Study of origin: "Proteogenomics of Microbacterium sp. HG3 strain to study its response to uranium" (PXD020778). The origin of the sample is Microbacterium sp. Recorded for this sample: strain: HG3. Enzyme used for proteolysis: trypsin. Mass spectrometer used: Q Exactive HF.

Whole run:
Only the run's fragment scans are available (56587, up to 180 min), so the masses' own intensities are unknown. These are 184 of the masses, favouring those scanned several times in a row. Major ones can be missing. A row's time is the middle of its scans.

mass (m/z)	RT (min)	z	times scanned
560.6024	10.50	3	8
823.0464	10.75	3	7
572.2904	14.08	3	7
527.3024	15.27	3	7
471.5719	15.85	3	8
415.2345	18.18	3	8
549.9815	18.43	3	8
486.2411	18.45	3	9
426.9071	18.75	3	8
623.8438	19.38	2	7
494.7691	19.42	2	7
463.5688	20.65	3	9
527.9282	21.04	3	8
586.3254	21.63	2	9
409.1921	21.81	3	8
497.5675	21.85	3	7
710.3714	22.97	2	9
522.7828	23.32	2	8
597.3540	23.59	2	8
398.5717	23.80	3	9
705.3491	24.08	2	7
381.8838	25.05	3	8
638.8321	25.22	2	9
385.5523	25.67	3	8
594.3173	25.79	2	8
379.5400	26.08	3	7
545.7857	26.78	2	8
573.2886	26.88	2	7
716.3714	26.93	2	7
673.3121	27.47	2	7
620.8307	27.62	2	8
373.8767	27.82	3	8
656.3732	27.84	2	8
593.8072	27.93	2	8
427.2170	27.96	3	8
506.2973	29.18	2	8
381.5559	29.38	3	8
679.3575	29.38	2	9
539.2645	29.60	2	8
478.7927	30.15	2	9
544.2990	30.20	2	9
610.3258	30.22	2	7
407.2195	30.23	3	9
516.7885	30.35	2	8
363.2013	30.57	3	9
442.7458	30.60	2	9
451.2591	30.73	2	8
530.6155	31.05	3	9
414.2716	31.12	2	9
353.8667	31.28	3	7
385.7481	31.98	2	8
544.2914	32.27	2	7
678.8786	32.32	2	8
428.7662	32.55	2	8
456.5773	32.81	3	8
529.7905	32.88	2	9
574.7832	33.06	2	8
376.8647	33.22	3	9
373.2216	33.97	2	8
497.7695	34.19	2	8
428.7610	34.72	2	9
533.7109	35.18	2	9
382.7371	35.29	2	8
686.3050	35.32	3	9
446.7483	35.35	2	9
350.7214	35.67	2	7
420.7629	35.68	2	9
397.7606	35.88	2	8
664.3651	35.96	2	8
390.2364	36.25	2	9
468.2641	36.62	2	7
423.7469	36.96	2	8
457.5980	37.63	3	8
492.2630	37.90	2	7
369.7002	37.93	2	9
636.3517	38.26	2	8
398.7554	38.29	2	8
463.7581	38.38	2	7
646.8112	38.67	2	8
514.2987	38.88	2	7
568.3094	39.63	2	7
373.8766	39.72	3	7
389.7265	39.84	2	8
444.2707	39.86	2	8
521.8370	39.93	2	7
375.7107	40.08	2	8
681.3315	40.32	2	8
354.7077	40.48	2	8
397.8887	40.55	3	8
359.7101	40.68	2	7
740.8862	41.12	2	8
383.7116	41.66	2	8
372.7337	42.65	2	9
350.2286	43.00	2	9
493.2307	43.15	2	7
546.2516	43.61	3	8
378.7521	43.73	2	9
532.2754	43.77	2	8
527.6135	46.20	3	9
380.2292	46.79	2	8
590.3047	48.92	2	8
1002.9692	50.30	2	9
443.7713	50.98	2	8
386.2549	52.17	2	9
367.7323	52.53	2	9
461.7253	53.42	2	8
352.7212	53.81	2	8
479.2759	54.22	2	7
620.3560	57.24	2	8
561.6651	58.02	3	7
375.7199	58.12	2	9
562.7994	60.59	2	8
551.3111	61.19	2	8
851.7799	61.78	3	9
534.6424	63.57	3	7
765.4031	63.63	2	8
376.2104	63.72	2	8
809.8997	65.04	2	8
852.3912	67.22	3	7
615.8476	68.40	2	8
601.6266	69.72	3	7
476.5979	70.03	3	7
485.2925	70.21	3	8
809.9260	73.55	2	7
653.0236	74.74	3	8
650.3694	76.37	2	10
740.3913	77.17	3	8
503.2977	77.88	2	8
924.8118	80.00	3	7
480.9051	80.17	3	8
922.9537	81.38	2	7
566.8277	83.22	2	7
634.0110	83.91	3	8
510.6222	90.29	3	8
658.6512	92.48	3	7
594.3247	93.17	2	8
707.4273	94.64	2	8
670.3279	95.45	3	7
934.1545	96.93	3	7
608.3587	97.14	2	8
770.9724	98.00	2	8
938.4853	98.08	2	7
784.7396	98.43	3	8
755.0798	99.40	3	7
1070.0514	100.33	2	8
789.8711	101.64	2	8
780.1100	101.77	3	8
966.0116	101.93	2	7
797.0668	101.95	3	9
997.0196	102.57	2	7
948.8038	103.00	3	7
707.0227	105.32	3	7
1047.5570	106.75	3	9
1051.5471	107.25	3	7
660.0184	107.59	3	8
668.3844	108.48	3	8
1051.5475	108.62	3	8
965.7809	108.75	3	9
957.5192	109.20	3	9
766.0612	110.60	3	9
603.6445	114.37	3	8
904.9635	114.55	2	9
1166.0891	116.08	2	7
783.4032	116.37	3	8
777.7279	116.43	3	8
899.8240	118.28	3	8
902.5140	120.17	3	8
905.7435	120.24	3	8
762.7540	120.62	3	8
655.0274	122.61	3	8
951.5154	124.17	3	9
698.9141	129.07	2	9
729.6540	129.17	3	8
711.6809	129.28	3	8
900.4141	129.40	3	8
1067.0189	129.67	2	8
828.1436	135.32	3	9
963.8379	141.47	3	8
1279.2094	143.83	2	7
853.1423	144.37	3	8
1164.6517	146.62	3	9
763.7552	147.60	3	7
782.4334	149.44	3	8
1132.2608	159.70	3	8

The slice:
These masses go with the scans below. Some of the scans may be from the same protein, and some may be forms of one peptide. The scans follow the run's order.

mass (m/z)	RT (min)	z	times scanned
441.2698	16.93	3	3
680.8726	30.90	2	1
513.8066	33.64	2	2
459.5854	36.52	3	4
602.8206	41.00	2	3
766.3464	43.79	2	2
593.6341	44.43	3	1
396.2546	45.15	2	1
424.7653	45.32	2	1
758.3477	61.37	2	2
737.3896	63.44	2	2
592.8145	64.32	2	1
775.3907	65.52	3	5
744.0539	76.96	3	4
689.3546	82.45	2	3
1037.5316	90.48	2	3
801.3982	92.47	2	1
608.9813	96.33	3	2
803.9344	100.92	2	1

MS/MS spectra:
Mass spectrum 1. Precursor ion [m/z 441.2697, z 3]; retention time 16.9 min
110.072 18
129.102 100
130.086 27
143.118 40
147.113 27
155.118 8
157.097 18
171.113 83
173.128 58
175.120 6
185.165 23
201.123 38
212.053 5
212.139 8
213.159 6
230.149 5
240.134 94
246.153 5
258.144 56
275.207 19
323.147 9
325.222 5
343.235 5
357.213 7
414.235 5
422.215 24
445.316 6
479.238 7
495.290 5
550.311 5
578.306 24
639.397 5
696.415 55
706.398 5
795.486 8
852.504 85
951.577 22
Ranking:
- LGSLVGVGGHAVKK, 99%
Peak labels: y1 +K at 147.113, y2 +K at 275.207, y4 +AV at 445.316, y6 +GH at 639.397, y7 +G at 696.415, y8 +V at 795.486, y9 +G at 852.504, y10 +V at 951.577, b2 +LG at 171.113, b3 +S at 258.144, y1-H2O at 129.102, y1-NH3 at 130.086, b3-H2O at 240.134, a2 at 143.118, a3 at 230.149, internal VG at 157.097, internal SL-CO at 173.128, internal LV-CO at 185.165, internal SL at 201.123, internal LV at 213.159, internal GGHA at 323.147, internal GSLV at 357.213, imm. H at 110.072

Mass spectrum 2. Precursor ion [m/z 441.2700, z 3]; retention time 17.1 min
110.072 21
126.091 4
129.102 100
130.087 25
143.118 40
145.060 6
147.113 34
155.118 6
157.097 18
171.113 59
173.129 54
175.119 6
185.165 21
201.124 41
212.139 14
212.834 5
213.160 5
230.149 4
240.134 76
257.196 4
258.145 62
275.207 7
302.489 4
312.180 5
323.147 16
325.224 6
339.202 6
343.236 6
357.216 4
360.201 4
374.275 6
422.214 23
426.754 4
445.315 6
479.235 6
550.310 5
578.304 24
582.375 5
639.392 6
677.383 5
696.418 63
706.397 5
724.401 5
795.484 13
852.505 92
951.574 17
The same precursor as scan 1 and at about the same time. The peaks in common include scan 1's y1, y2, y4, y6, y7, y8, y9 and y10.
Ranking:
- LGSLVGVGGHAVKK, 99%
Peak labels: y1 +K at 147.113, y2 +K at 275.207, y3 +V at 374.275, y4 +A at 445.315, y5 +H at 582.375, y6 +G at 639.392, y7 +G at 696.418, y8 +V at 795.484, y9 +G at 852.505, y9^2 at 426.754, y10 +V at 951.574, b2 +LG at 171.113, b3 +S at 258.145, y1-H2O at 129.102, y1-NH3 at 130.087, y2-H2O at 257.196, b3-H2O at 240.134, a2 at 143.118, a3 at 230.149, internal GS at 145.060, internal VG at 157.097, internal SL-CO at 173.129, internal LV-CO at 185.165, internal SL at 201.124, internal LV at 213.160, internal GGHA at 323.147, internal GSLV at 357.216, imm. H at 110.072

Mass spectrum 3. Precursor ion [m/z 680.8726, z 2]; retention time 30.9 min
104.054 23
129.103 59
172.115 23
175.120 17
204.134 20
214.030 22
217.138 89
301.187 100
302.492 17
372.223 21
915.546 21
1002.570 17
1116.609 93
Ranking:
- MINSGALNGLSKR, 90%
Source protein: Leucine--tRNA ligase (leuS, A0A4Y4B777, Microbacterium maritypicum)
Peak labels: y1 +R at 175.120, y9 at 915.546, y10 +S at 1002.570, y11 +N at 1116.609, a2 at 217.138, imm. M at 104.054

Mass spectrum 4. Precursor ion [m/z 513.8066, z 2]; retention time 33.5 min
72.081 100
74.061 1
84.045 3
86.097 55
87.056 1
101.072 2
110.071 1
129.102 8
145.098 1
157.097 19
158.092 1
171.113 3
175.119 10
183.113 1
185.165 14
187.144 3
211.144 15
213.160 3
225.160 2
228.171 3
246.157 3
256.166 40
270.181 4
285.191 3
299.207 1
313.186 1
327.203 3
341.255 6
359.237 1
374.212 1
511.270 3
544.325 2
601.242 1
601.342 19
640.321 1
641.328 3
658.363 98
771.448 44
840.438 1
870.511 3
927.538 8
Ranking:
- VGVIGGGQLAR, 99%
Source protein: N5-carboxyaminoimidazole ribonucleotide synthase (purK, A0AAD3X4E4, Microbacterium maritypicum)
Peak labels: y1 +R at 175.119, y2 +A at 246.157, y3 +L at 359.237, y5 +GQ at 544.325, y6 +G at 601.342, y7 +G at 658.363, y8 +I at 771.448, y9 +V at 870.511, y10 +G at 927.538, b2 +VG at 157.097, b3 +V at 256.166, y1-NH3 at 158.092, a2 at 129.102, a3 at 228.171, internal IG at 171.113, internal VI-CO at 185.165, internal VI at 213.160, internal GVI at 270.181, internal QLA at 313.186, internal GVIG at 327.203, imm. V at 72.081, imm. Q-NH3 at 84.045, imm. L/I at 86.097, imm. Q at 101.072

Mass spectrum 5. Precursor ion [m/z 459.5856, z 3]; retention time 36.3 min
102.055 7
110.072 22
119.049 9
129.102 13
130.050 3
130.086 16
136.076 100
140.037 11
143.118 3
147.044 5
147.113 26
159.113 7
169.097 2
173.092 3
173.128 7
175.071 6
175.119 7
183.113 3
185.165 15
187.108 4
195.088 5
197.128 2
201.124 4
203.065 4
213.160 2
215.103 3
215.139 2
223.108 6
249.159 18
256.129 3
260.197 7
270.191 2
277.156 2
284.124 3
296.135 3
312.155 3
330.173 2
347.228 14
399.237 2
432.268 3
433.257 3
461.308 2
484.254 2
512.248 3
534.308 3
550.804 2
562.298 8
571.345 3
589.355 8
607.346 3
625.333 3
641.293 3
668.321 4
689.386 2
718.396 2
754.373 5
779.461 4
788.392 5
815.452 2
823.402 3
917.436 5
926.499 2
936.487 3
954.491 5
Ranking:
- YLREPEEISIK, 99%
Peak labels: y1 +K at 147.113, y2 +I at 260.197, y3 +S at 347.228, y5 +EI at 589.355, y6 +E at 718.396, y7 +P at 815.452, y9^2 +RE at 550.804, y10^2 +L at 607.346, b2 +YL at 277.156, b3 +R at 433.257, b4 +E at 562.298, b6 +PE at 788.392, b7 +E at 917.436, y1-H2O at 129.102, y1-NH3 at 130.086, y5-H2O at 571.345, a2 at 249.159, internal IS-CO at 173.128, internal IS-H2O at 183.113, internal IS at 201.124, internal LR at 270.191, internal LRE at 399.237, internal REPE at 512.248, imm. E at 102.055, imm. Y at 136.076

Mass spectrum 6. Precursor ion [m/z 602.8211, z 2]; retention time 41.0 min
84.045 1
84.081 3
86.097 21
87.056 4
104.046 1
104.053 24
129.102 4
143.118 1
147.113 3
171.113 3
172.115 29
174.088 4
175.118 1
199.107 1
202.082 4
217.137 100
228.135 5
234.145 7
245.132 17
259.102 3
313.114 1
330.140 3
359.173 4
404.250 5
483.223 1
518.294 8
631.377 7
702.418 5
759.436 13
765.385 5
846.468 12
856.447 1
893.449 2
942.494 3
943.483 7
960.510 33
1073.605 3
Relative to scan 3, this peptide measures about 156.10 Da lighter. Moved by the same mass: that scan's y9 to 759.436 (y8 here), y10 to 846.468 (y9 here), y11 to 960.510 (y10 here).
Ranking:
- MINSGALNGLSK, 99%
Source protein: Leucine--tRNA ligase (leuS, A0A4Y4B777, Microbacterium maritypicum)
Peak labels: y1 +K at 147.113, y2 +S at 234.145, y4 +GL at 404.250, y5 +N at 518.294, y6 +L at 631.377, y7 +A at 702.418, y8 +G at 759.436, y9 +S at 846.468, y10 +N at 960.510, y11 +I at 1073.605, b2 +MI at 245.132, b3 +N at 359.173, y1-H2O at 129.102, y10-H2O at 942.494, y10-NH3 at 943.483, a2 at 217.137, internal GL-CO at 143.118, internal GL at 171.113, internal NS-CO at 174.088, internal NS at 202.082, internal IN at 228.135, internal NSG at 259.102, internal NSGA at 330.140, imm. K-NH3 at 84.081, imm. L/I at 86.097, imm. N at 87.056, imm. M at 104.053

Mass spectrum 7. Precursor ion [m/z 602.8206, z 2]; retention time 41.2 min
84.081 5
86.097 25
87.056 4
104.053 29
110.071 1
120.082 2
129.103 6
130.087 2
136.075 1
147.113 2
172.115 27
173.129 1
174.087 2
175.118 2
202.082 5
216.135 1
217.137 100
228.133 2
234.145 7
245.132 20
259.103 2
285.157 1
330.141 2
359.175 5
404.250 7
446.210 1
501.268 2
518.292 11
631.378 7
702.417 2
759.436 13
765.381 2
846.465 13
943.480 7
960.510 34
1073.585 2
The same precursor as scan 6 and at about the same time. The peaks in common include scan 6's y4, y5, y6, y7, y8, y9, y10 and y11.
Ranking:
- MINSGALNGLSK, 99%
Source protein: Leucine--tRNA ligase (leuS, A0A4Y4B777, Microbacterium maritypicum)
Peak labels: y1 +K at 147.113, y2 +S at 234.145, y4 +GL at 404.250, y5 +N at 518.292, y6 +L at 631.378, y7 +A at 702.417, y8 +G at 759.436, y9 +S at 846.465, y10 +N at 960.510, y11 +I at 1073.585, b2 +MI at 245.132, b3 +N at 359.175, b4 +S at 446.210, y1-H2O at 129.103, y1-NH3 at 130.087, y2-H2O at 216.135, y5-NH3 at 501.268, y10-NH3 at 943.480, a2 at 217.137, internal NS-CO at 174.087, internal NS at 202.082, internal IN at 228.133, internal NSG at 259.103, internal LNG at 285.157, internal NSGA at 330.141, imm. K-NH3 at 84.081, imm. L/I at 86.097, imm. N at 87.056, imm. M at 104.053

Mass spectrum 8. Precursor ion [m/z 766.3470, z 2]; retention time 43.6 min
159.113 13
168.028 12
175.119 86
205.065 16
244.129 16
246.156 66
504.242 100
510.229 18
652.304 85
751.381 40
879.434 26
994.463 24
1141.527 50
Ranking:
- VSGM[+15.9949]FDQVAAGYDR, 99%
Source protein: Demethylmenaquinone methyltransferase (menG, A0AAD3X311, Microbacterium maritypicum)
Peak labels: y1 +R at 175.119, y4 +GYD at 510.229, y6 +AA at 652.304, y7 +V at 751.381, y8 +Q at 879.434, y9 +D at 994.463, y10 +F at 1141.527, b3 +VSG at 244.129, a2 at 159.113, internal GM[+15.9949] at 205.065

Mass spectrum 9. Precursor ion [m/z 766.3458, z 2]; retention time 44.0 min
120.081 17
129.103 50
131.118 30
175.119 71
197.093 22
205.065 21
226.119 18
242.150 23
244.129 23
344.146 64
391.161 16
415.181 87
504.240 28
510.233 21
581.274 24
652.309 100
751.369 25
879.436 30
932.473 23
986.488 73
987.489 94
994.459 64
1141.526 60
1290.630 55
The same precursor as scan 8 and at about the same time. Recurring here: scan 8's b3, y1, y4, y6, y7, y8, y9 and y10.
Ranking:
- VSGM[+15.9949]FDQVAAGYDR, 99%
Source protein: Demethylmenaquinone methyltransferase (menG, A0AAD3X311, Microbacterium maritypicum)
Peak labels: y1 +R at 175.119, y4 +GYD at 510.233, y5 +A at 581.274, y6 +A at 652.309, y7 +V at 751.369, y8 +Q at 879.436, y9 +D at 994.459, y10 +F at 1141.526, b3 +VSG at 244.129, b4 +M[+15.9949] at 391.161, b3-H2O at 226.119, internal GM[+15.9949] at 205.065, internal VAA at 242.150, imm. F at 120.081

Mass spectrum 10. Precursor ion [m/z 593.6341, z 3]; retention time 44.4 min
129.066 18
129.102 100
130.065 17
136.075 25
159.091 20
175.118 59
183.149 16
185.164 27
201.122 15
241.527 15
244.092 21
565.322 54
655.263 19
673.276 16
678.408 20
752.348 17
Ranking:
- QQSEEALQDALGPVHR via the M+1 peak, 90%
Peak labels: y1 +R at 175.118, y5 at 565.322, y6 +L at 678.408, b6 at 673.276, b6-H2O at 655.263

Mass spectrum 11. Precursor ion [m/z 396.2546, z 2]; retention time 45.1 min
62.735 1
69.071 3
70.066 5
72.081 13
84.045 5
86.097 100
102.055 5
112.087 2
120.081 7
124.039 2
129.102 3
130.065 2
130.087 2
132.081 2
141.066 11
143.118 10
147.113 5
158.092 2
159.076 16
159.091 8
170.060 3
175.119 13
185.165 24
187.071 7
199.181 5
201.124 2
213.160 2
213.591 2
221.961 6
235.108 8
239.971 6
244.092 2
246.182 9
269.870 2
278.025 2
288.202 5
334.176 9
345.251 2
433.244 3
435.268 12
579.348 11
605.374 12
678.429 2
Ranking:
- IVSFVVK, 75%
- LVSFVVK, 25%
The sequence fits with Ile and with Leu.
Source protein: Leucine--tRNA ligase (leuS, A0A4Y4B777, Microbacterium maritypicum)
Peak labels, assuming the first: y1 +K at 147.113, y2 +V at 246.182, y3 +V at 345.251, y5 +SF at 579.348, y6 +V at 678.429, b2 +IV at 213.160, y1-H2O at 129.102, y1-NH3 at 130.087, a2 at 185.165, internal SF at 235.108, internal VSF at 334.176, internal VSFV at 433.244, imm. V at 72.081, imm. L/I at 86.097, imm. F at 120.081

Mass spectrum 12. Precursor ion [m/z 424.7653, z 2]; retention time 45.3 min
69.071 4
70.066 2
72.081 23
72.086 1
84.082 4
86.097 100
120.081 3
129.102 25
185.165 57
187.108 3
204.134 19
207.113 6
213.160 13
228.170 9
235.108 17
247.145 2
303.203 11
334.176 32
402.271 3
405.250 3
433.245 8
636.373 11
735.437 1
Ranking:
- IVSFVVKG, 99%
Source protein: Leucine--tRNA ligase (leuS, A0A4Y4B777, Microbacterium maritypicum)
Peak labels: y2 +KG at 204.134, y3 +V at 303.203, y4 +V at 402.271, y6 +SF at 636.373, y7 +V at 735.437, b2 +IV at 213.160, y2-NH3 at 187.108, a2 at 185.165, internal SF-CO at 207.113, internal VK at 228.170, internal SF at 235.108, internal FV at 247.145, internal VSF at 334.176, internal VSFV at 433.245, imm. V at 72.081, imm. K-NH3 at 84.082, imm. L/I at 86.097, imm. F at 120.081

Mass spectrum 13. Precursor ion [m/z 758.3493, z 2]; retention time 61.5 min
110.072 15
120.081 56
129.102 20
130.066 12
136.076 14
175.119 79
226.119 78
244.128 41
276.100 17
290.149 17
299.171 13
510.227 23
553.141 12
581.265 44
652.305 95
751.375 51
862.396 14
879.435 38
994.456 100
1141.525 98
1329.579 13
Against scan 9, the neutral mass is about 15.99 Da lighter. Recurring here: that scan's y1, y4, y5, y6, y7, y8, y9 and y10.
Ranking:
- VSGMFDQVAAGYDR, 99%
Source protein: Demethylmenaquinone methyltransferase (menG, A0AAD3X311, Microbacterium maritypicum)
Peak labels: y1 +R at 175.119, y2 +D at 290.149, y4 +GY at 510.227, y5 +A at 581.265, y6 +A at 652.305, y7 +V at 751.375, y8 +Q at 879.435, y9 +D at 994.456, y10 +F at 1141.525, y12 +GM at 1329.579, b3 +VSG at 244.128, y8-NH3 at 862.396, b3-H2O at 226.119, internal SGM at 276.100, internal QVA at 299.171, imm. F at 120.081, imm. Y at 136.076

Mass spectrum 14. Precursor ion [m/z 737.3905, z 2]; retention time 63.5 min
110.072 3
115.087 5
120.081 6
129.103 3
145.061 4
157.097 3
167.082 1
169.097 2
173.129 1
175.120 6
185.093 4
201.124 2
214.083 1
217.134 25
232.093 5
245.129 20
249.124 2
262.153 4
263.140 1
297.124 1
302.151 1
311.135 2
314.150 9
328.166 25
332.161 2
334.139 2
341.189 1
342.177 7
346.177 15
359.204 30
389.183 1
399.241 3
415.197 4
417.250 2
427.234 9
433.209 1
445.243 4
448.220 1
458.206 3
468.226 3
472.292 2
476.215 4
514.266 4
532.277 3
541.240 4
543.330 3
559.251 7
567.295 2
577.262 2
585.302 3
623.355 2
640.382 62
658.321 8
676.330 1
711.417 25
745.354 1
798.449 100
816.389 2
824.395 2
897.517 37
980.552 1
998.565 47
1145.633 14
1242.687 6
Ranking:
- SGSPFTVSAPALPSR, 99%
Peak labels: y1 +R at 175.120, y2 +S at 262.153, y3 +P at 359.204, y4 +L at 472.292, y5 +A at 543.330, y6 +P at 640.382, y7 +A at 711.417, y8 +S at 798.449, y9 +V at 897.517, y10 +T at 998.565, y11 +F at 1145.633, y12 +P at 1242.687, b2 +SG at 145.061, b3 +S at 232.093, b5 +PF at 476.215, b6 +T at 577.262, b7 +V at 676.330, y3-NH3 at 342.177, y6-NH3 at 623.355, y10-H2O at 980.552, b3-H2O at 214.083, b4-H2O at 311.135, b5-H2O at 458.206, b6-H2O at 559.251, b7-H2O at 658.321, b8-H2O at 745.354, b9-H2O at 816.389, a5 at 448.220, internal SP-CO at 157.097, internal SP-H2O at 167.082, internal AP at 169.097, internal TV-CO at 173.129, internal SP at 185.093, internal TV at 201.124, internal PF-CO at 217.134, internal PF at 245.129, internal FT at 249.124, internal SPF-H2O at 314.150, internal PFT-H2O at 328.166, internal SPF at 332.161, internal PFT at 346.177, internal GSPF at 389.183, internal SPFT at 433.209, internal PFTV at 445.243, internal PFTVS at 532.277, imm. F at 120.081

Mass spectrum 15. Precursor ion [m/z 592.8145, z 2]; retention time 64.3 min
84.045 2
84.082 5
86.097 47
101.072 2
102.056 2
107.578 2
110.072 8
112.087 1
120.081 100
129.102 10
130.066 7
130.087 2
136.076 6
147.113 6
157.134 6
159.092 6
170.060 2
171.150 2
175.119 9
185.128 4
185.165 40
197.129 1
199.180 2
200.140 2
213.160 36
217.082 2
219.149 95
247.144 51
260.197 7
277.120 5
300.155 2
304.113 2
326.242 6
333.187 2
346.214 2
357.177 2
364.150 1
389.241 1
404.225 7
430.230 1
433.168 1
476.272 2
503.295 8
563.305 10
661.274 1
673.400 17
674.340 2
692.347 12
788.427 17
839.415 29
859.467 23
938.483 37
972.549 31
Ranking:
- FVVFESSELK, 99%
Peak labels: y1 +K at 147.113, y2 +L at 260.197, y3 +E at 389.241, y4 +S at 476.272, y5 +S at 563.305, y6 +E at 692.347, y7 +F at 839.415, y8 +V at 938.483, b2 +FV at 247.144, b3 +V at 346.214, y1-H2O at 129.102, y1-NH3 at 130.087, y6-H2O at 674.340, a2 at 219.149, internal ES at 217.082, internal FE at 277.120, internal ESS at 304.113, internal FES at 364.150, imm. E-H2O at 84.045, imm. K-NH3 at 84.082, imm. L/I at 86.097, imm. E at 102.056, imm. F at 120.081
Probable second peptide in the scan: LVLADGLVAASR, charge 2, m/z 592.85; its peaks: y1 at 175.119, b2 at 213.160, b3 at 326.242, y3 at 333.187, y4 at 404.225, y5 at 503.295, y7 at 673.400, y8 at 788.427, y9 at 859.467, y10 at 972.549

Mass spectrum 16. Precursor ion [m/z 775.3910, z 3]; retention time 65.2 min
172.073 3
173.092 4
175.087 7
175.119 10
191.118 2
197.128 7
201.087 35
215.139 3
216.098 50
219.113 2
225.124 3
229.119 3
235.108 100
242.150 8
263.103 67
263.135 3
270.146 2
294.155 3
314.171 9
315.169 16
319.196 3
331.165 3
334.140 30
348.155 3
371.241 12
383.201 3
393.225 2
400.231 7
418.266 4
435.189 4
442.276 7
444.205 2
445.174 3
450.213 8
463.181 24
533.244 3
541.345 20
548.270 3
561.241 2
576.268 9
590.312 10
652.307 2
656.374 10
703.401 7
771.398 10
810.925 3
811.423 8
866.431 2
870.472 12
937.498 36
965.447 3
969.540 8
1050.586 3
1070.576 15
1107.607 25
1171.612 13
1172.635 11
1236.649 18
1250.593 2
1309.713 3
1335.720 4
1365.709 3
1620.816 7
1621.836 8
Ranking:
- DFAELQPGTGHTTVVDDVAPVR, 99%
Peak labels: y1 +R at 175.119, y3 +PV at 371.241, y4 +A at 442.276, y5 +V at 541.345, y6 +D at 656.374, y7 +D at 771.398, y8 +V at 870.472, y9 +V at 969.540, y10 +T at 1070.576, y11 +T at 1171.612, y13 +GH at 1365.709, y16 +PGT at 1620.816, y16^2 at 810.925, b2 +DF at 263.103, b3 +A at 334.140, b4 +E at 463.181, b5 +L at 576.268, y17-NH3^2 at 866.431, b4-H2O at 445.174, a2 at 235.108, a4 at 435.189, a5 at 548.270, internal AE-CO at 173.092, internal FA-CO at 191.118, internal PV at 197.128, internal AE at 201.087, internal FA at 219.113, internal LQ at 242.150, internal AEL at 314.171, internal FAE at 348.155
Probable second peptide in the scan: TNVEGIYAIGDVTAK, charge 2, m/z 775.91; its peaks: b2 at 216.098, b3 at 315.169, y3 at 319.196, y4 at 418.266, y6 at 590.312, y7 at 703.401, y9 at 937.498, y10 at 1050.586, y11 at 1107.607, y12 at 1236.649, y13 at 1335.720

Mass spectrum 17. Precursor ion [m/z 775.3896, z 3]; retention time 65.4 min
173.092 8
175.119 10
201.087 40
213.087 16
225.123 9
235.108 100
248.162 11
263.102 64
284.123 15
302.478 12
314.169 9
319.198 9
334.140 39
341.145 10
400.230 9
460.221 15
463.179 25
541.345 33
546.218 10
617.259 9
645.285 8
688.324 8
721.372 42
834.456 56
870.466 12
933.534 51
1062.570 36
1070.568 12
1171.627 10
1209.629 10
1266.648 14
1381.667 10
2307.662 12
The same precursor as scan 16 and at about the same time. Recurring here: that scan's b2, b3, b4, y1, y5, y8, y10 and y11.
Ranking:
- DFAELQPGTGHTTVVDDVAPVR, 90%
Peak labels: y1 +R at 175.119, y5 at 541.345, y8 +VDD at 870.466, y10 +TV at 1070.568, y11 +T at 1171.627, b2 +DF at 263.102, b3 +A at 334.140, b4 +E at 463.179, a2 at 235.108, internal AE-CO at 173.092, internal AE at 201.087, internal AEL at 314.169
Probable second peptide in the scan: APDGFEVLATTEATK, charge 2, m/z 775.39; its peaks: y2 at 248.162, b3 at 284.123, y3 at 319.198, b4 at 341.145, b6 at 617.259, y7 at 721.372, y8 at 834.456, y10 at 1062.570, y11 at 1209.629, y12 at 1266.648

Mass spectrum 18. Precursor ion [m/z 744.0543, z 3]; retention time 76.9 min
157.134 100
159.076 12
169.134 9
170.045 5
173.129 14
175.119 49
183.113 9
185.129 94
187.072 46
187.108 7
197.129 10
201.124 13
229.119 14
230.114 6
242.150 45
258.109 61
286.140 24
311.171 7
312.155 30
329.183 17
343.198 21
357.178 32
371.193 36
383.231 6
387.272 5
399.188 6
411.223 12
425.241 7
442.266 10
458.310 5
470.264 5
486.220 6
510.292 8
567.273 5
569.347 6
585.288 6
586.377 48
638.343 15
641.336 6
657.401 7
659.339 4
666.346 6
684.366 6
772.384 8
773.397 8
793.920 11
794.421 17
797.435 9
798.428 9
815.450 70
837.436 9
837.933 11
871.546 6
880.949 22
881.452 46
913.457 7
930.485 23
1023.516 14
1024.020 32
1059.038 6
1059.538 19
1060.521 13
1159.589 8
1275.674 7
Ranking:
- IAGEVSSPVDVVFDGGDAALRR, 99%
Source protein: Leucine--tRNA ligase (leuS, A0A4Y4B777, Microbacterium maritypicum)
Peak labels: y1 +R at 175.119, y5 at 586.377, y8 +GGD at 815.450, y9 +D at 930.485, y12 +VVF at 1275.674, y12^2 at 638.343, y15^2 +PVD at 793.920, y16^2 +S at 837.436, y17^2 +S at 880.949, y20^2 +GEV at 1023.516, y21^2 +A at 1059.038, b2 +IA at 185.129, b3 +G at 242.150, b4 +E at 371.193, b5 +V at 470.264, y5-NH3 at 569.347, y8-H2O at 797.435, y8-NH3 at 798.428, y9-NH3 at 913.457, y10-H2O at 1059.538, y10-NH3 at 1060.521, y11-NH3 at 1159.589, a2 at 157.134, a4 at 343.198, a5 at 442.266, internal GE-CO at 159.076, internal PV-CO at 169.134, internal GE at 187.072, internal VS at 187.108, internal PV at 197.129, internal EV-CO at 201.124, internal EV at 229.119, internal AGE at 258.109, internal GEV at 286.140, internal PVD at 312.155, internal AGEV at 357.178, internal SPVD at 399.188, internal PVDV at 411.223, internal PVDVV at 510.292, y15^2 M+1 at 794.421, y16^2 M+1 at 837.933, y17^2 M+1 at 881.452, y20^2 M+1 at 1024.020

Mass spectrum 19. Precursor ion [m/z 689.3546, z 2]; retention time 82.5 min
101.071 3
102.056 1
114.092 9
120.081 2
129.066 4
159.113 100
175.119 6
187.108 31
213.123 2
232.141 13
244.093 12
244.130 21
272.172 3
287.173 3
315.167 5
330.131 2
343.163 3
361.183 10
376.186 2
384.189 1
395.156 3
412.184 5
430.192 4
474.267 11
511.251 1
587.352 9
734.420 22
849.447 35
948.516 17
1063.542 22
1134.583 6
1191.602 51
Ranking:
- SVGADVDFLIEGR, 99%
Source protein: Leucine--tRNA ligase (leuS, A0A4Y4B777, Microbacterium maritypicum)
Peak labels: y1 +R at 175.119, y2 +G at 232.141, y3 +E at 361.183, y4 +I at 474.267, y5 +L at 587.352, y6 +F at 734.420, y7 +D at 849.447, y8 +V at 948.516, y9 +D at 1063.542, y10 +A at 1134.583, y11 +G at 1191.602, b2 +SV at 187.108, b3 +G at 244.130, b4 +A at 315.167, b5 +D at 430.192, b5-H2O at 412.184, b6-H2O at 511.251, a2 at 159.113, a4 at 287.173, internal GA-CO at 101.071, internal GA at 129.066, internal GAD at 244.093, internal DVD at 330.131, internal VGAD at 343.163, internal DFL at 376.186, imm. E at 102.056, imm. F at 120.081

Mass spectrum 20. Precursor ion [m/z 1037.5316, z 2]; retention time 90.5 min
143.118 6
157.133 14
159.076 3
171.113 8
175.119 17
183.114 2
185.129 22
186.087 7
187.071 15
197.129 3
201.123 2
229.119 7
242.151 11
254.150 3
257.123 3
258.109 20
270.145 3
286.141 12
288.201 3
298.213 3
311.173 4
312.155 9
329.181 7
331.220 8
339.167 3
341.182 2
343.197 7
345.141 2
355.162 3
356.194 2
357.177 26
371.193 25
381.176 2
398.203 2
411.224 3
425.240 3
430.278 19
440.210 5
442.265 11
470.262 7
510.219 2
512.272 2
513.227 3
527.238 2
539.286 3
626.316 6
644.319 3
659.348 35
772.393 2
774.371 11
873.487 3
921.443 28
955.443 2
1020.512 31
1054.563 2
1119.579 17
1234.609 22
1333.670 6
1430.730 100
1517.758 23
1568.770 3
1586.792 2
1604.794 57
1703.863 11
Against scan 18, the neutral mass is about 156.09 Da lighter. Shared peaks include scan 18's b2, b3, b4, b5 and y1. Moved by the same mass: scan 18's y5 to 430.278 (y4 here), y8 to 659.348 (y7 here), y12 to 1119.579 (y11 here).
Ranking:
- IAGEVSSPVDVVFDGGDAALR, 99%
Source protein: Leucine--tRNA ligase (leuS, A0A4Y4B777, Microbacterium maritypicum)
Peak labels: y1 +R at 175.119, y2 +L at 288.201, y4 +AA at 430.278, y7 +GGD at 659.348, y8 +D at 774.371, y9 +F at 921.443, y10 +V at 1020.512, y11 +V at 1119.579, y12 +D at 1234.609, y13 +V at 1333.670, y14 +P at 1430.730, y15 +S at 1517.758, y16 +S at 1604.794, y17 +V at 1703.863, b2 +IA at 185.129, b3 +G at 242.151, b4 +E at 371.193, b5 +V at 470.262, y16-H2O at 1586.792, b6-H2O at 539.286, b7-H2O at 626.316, a2 at 157.133, a4 at 343.197, a5 at 442.265, internal GE-CO at 159.076, internal GE at 187.071, internal PV at 197.129, internal EV-CO at 201.123, internal EV at 229.119, internal AGE at 258.109, internal GEV at 286.141, internal PVD at 312.155, internal AGEV at 357.177, internal PVDV at 411.224

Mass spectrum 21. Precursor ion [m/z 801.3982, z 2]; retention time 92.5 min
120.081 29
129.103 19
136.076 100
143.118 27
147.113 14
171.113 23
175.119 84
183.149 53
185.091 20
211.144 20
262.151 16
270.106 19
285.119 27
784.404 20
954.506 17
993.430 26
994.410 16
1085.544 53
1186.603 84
Ranking:
- SGGTITMGLFLGYER, 85%
Source protein: Undecaprenyl-diphosphate phosphatase (NMQ05_09195, A0ACD4BCE2, Microbacterium maritypicum)
Peak labels: y1 +R at 175.119, y6 at 784.404, y8 +GL at 954.506, y9 +M at 1085.544, y10 +T at 1186.603, b4-H2O at 285.119, internal GL-CO at 143.118, internal GL at 171.113, imm. F at 120.081, imm. Y at 136.076

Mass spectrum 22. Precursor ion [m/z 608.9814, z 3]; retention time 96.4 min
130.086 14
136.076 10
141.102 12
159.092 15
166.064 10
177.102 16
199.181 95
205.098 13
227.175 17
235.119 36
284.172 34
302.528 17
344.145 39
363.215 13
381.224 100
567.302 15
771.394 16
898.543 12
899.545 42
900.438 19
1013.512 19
Ranking:
- LLDDLNQLEGFWPHK, 99%
Source protein: Leucine--tRNA ligase (leuS, A0A4Y4B777, Microbacterium maritypicum)
Peak labels: y2 +HK at 284.172, y3 +P at 381.224, y4 +W at 567.302, y6 +GF at 771.394, y7 +E at 900.438, y8 +L at 1013.512, b2 +LL at 227.175, y1-NH3 at 130.086, y3-H2O at 363.215, a2 at 199.181, internal GF-CO at 177.102, internal GF at 205.098, internal PH at 235.119, internal LDD at 344.145, imm. W at 159.092

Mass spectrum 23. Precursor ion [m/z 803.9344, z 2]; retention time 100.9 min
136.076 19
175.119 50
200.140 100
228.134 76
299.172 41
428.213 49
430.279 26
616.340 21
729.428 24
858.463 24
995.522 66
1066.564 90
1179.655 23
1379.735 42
Ranking:
- NIAEIAHEIADLAAR, 99%
Peak labels: y1 +R at 175.119, y4 +LAA at 430.279, y6 +AD at 616.340, y7 +I at 729.428, y8 +E at 858.463, y9 +H at 995.522, y10 +A at 1066.564, y11 +I at 1179.655, y13 +AE at 1379.735, b2 +NI at 228.134, b3 +A at 299.172, b4 +E at 428.213, a2 at 200.140

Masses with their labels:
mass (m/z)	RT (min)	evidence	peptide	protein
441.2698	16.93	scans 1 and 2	LGSLVGVGGHAVKK	-
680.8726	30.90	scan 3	MINSGALNGLSKR	leuS
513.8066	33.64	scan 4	VGVIGGGQLAR	purK
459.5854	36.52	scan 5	YLREPEEISIK	-
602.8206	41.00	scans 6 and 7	MINSGALNGLSK	leuS
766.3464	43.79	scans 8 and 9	VSGM[+15.9949]FDQVAAGYDR	menG
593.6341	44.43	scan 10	QQSEEALQDALGPVHR via the M+1 peak	-
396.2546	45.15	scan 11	IVSFVVK (I or L uncertain)	leuS
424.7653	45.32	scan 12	IVSFVVKG	leuS
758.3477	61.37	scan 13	VSGMFDQVAAGYDR	menG
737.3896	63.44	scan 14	SGSPFTVSAPALPSR	-
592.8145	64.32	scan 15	FVVFESSELK	-
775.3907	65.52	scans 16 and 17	DFAELQPGTGHTTVVDDVAPVR	-
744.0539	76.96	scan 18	IAGEVSSPVDVVFDGGDAALRR	leuS
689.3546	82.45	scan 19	SVGADVDFLIEGR	leuS
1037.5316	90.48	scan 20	IAGEVSSPVDVVFDGGDAALR	leuS
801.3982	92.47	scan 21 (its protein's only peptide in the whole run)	SGGTITMGLFLGYER	Undecaprenyl-diphosphate phosphatase (A0ACD4BCE2) (rests on one peptide)
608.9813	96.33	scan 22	LLDDLNQLEGFWPHK	leuS
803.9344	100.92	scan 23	NIAEIAHEIADLAAR	-

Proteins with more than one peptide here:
- Scans 3, 6, 7, 11, 12, 18, 19, 20 and 22: 8 peptides of Leucine--tRNA ligase (leuS, A0A4Y4B777, Microbacterium maritypicum). These scans cover residues 218-232, 244-256, 428-440, 684-705 and 856-863 of its 863 residues.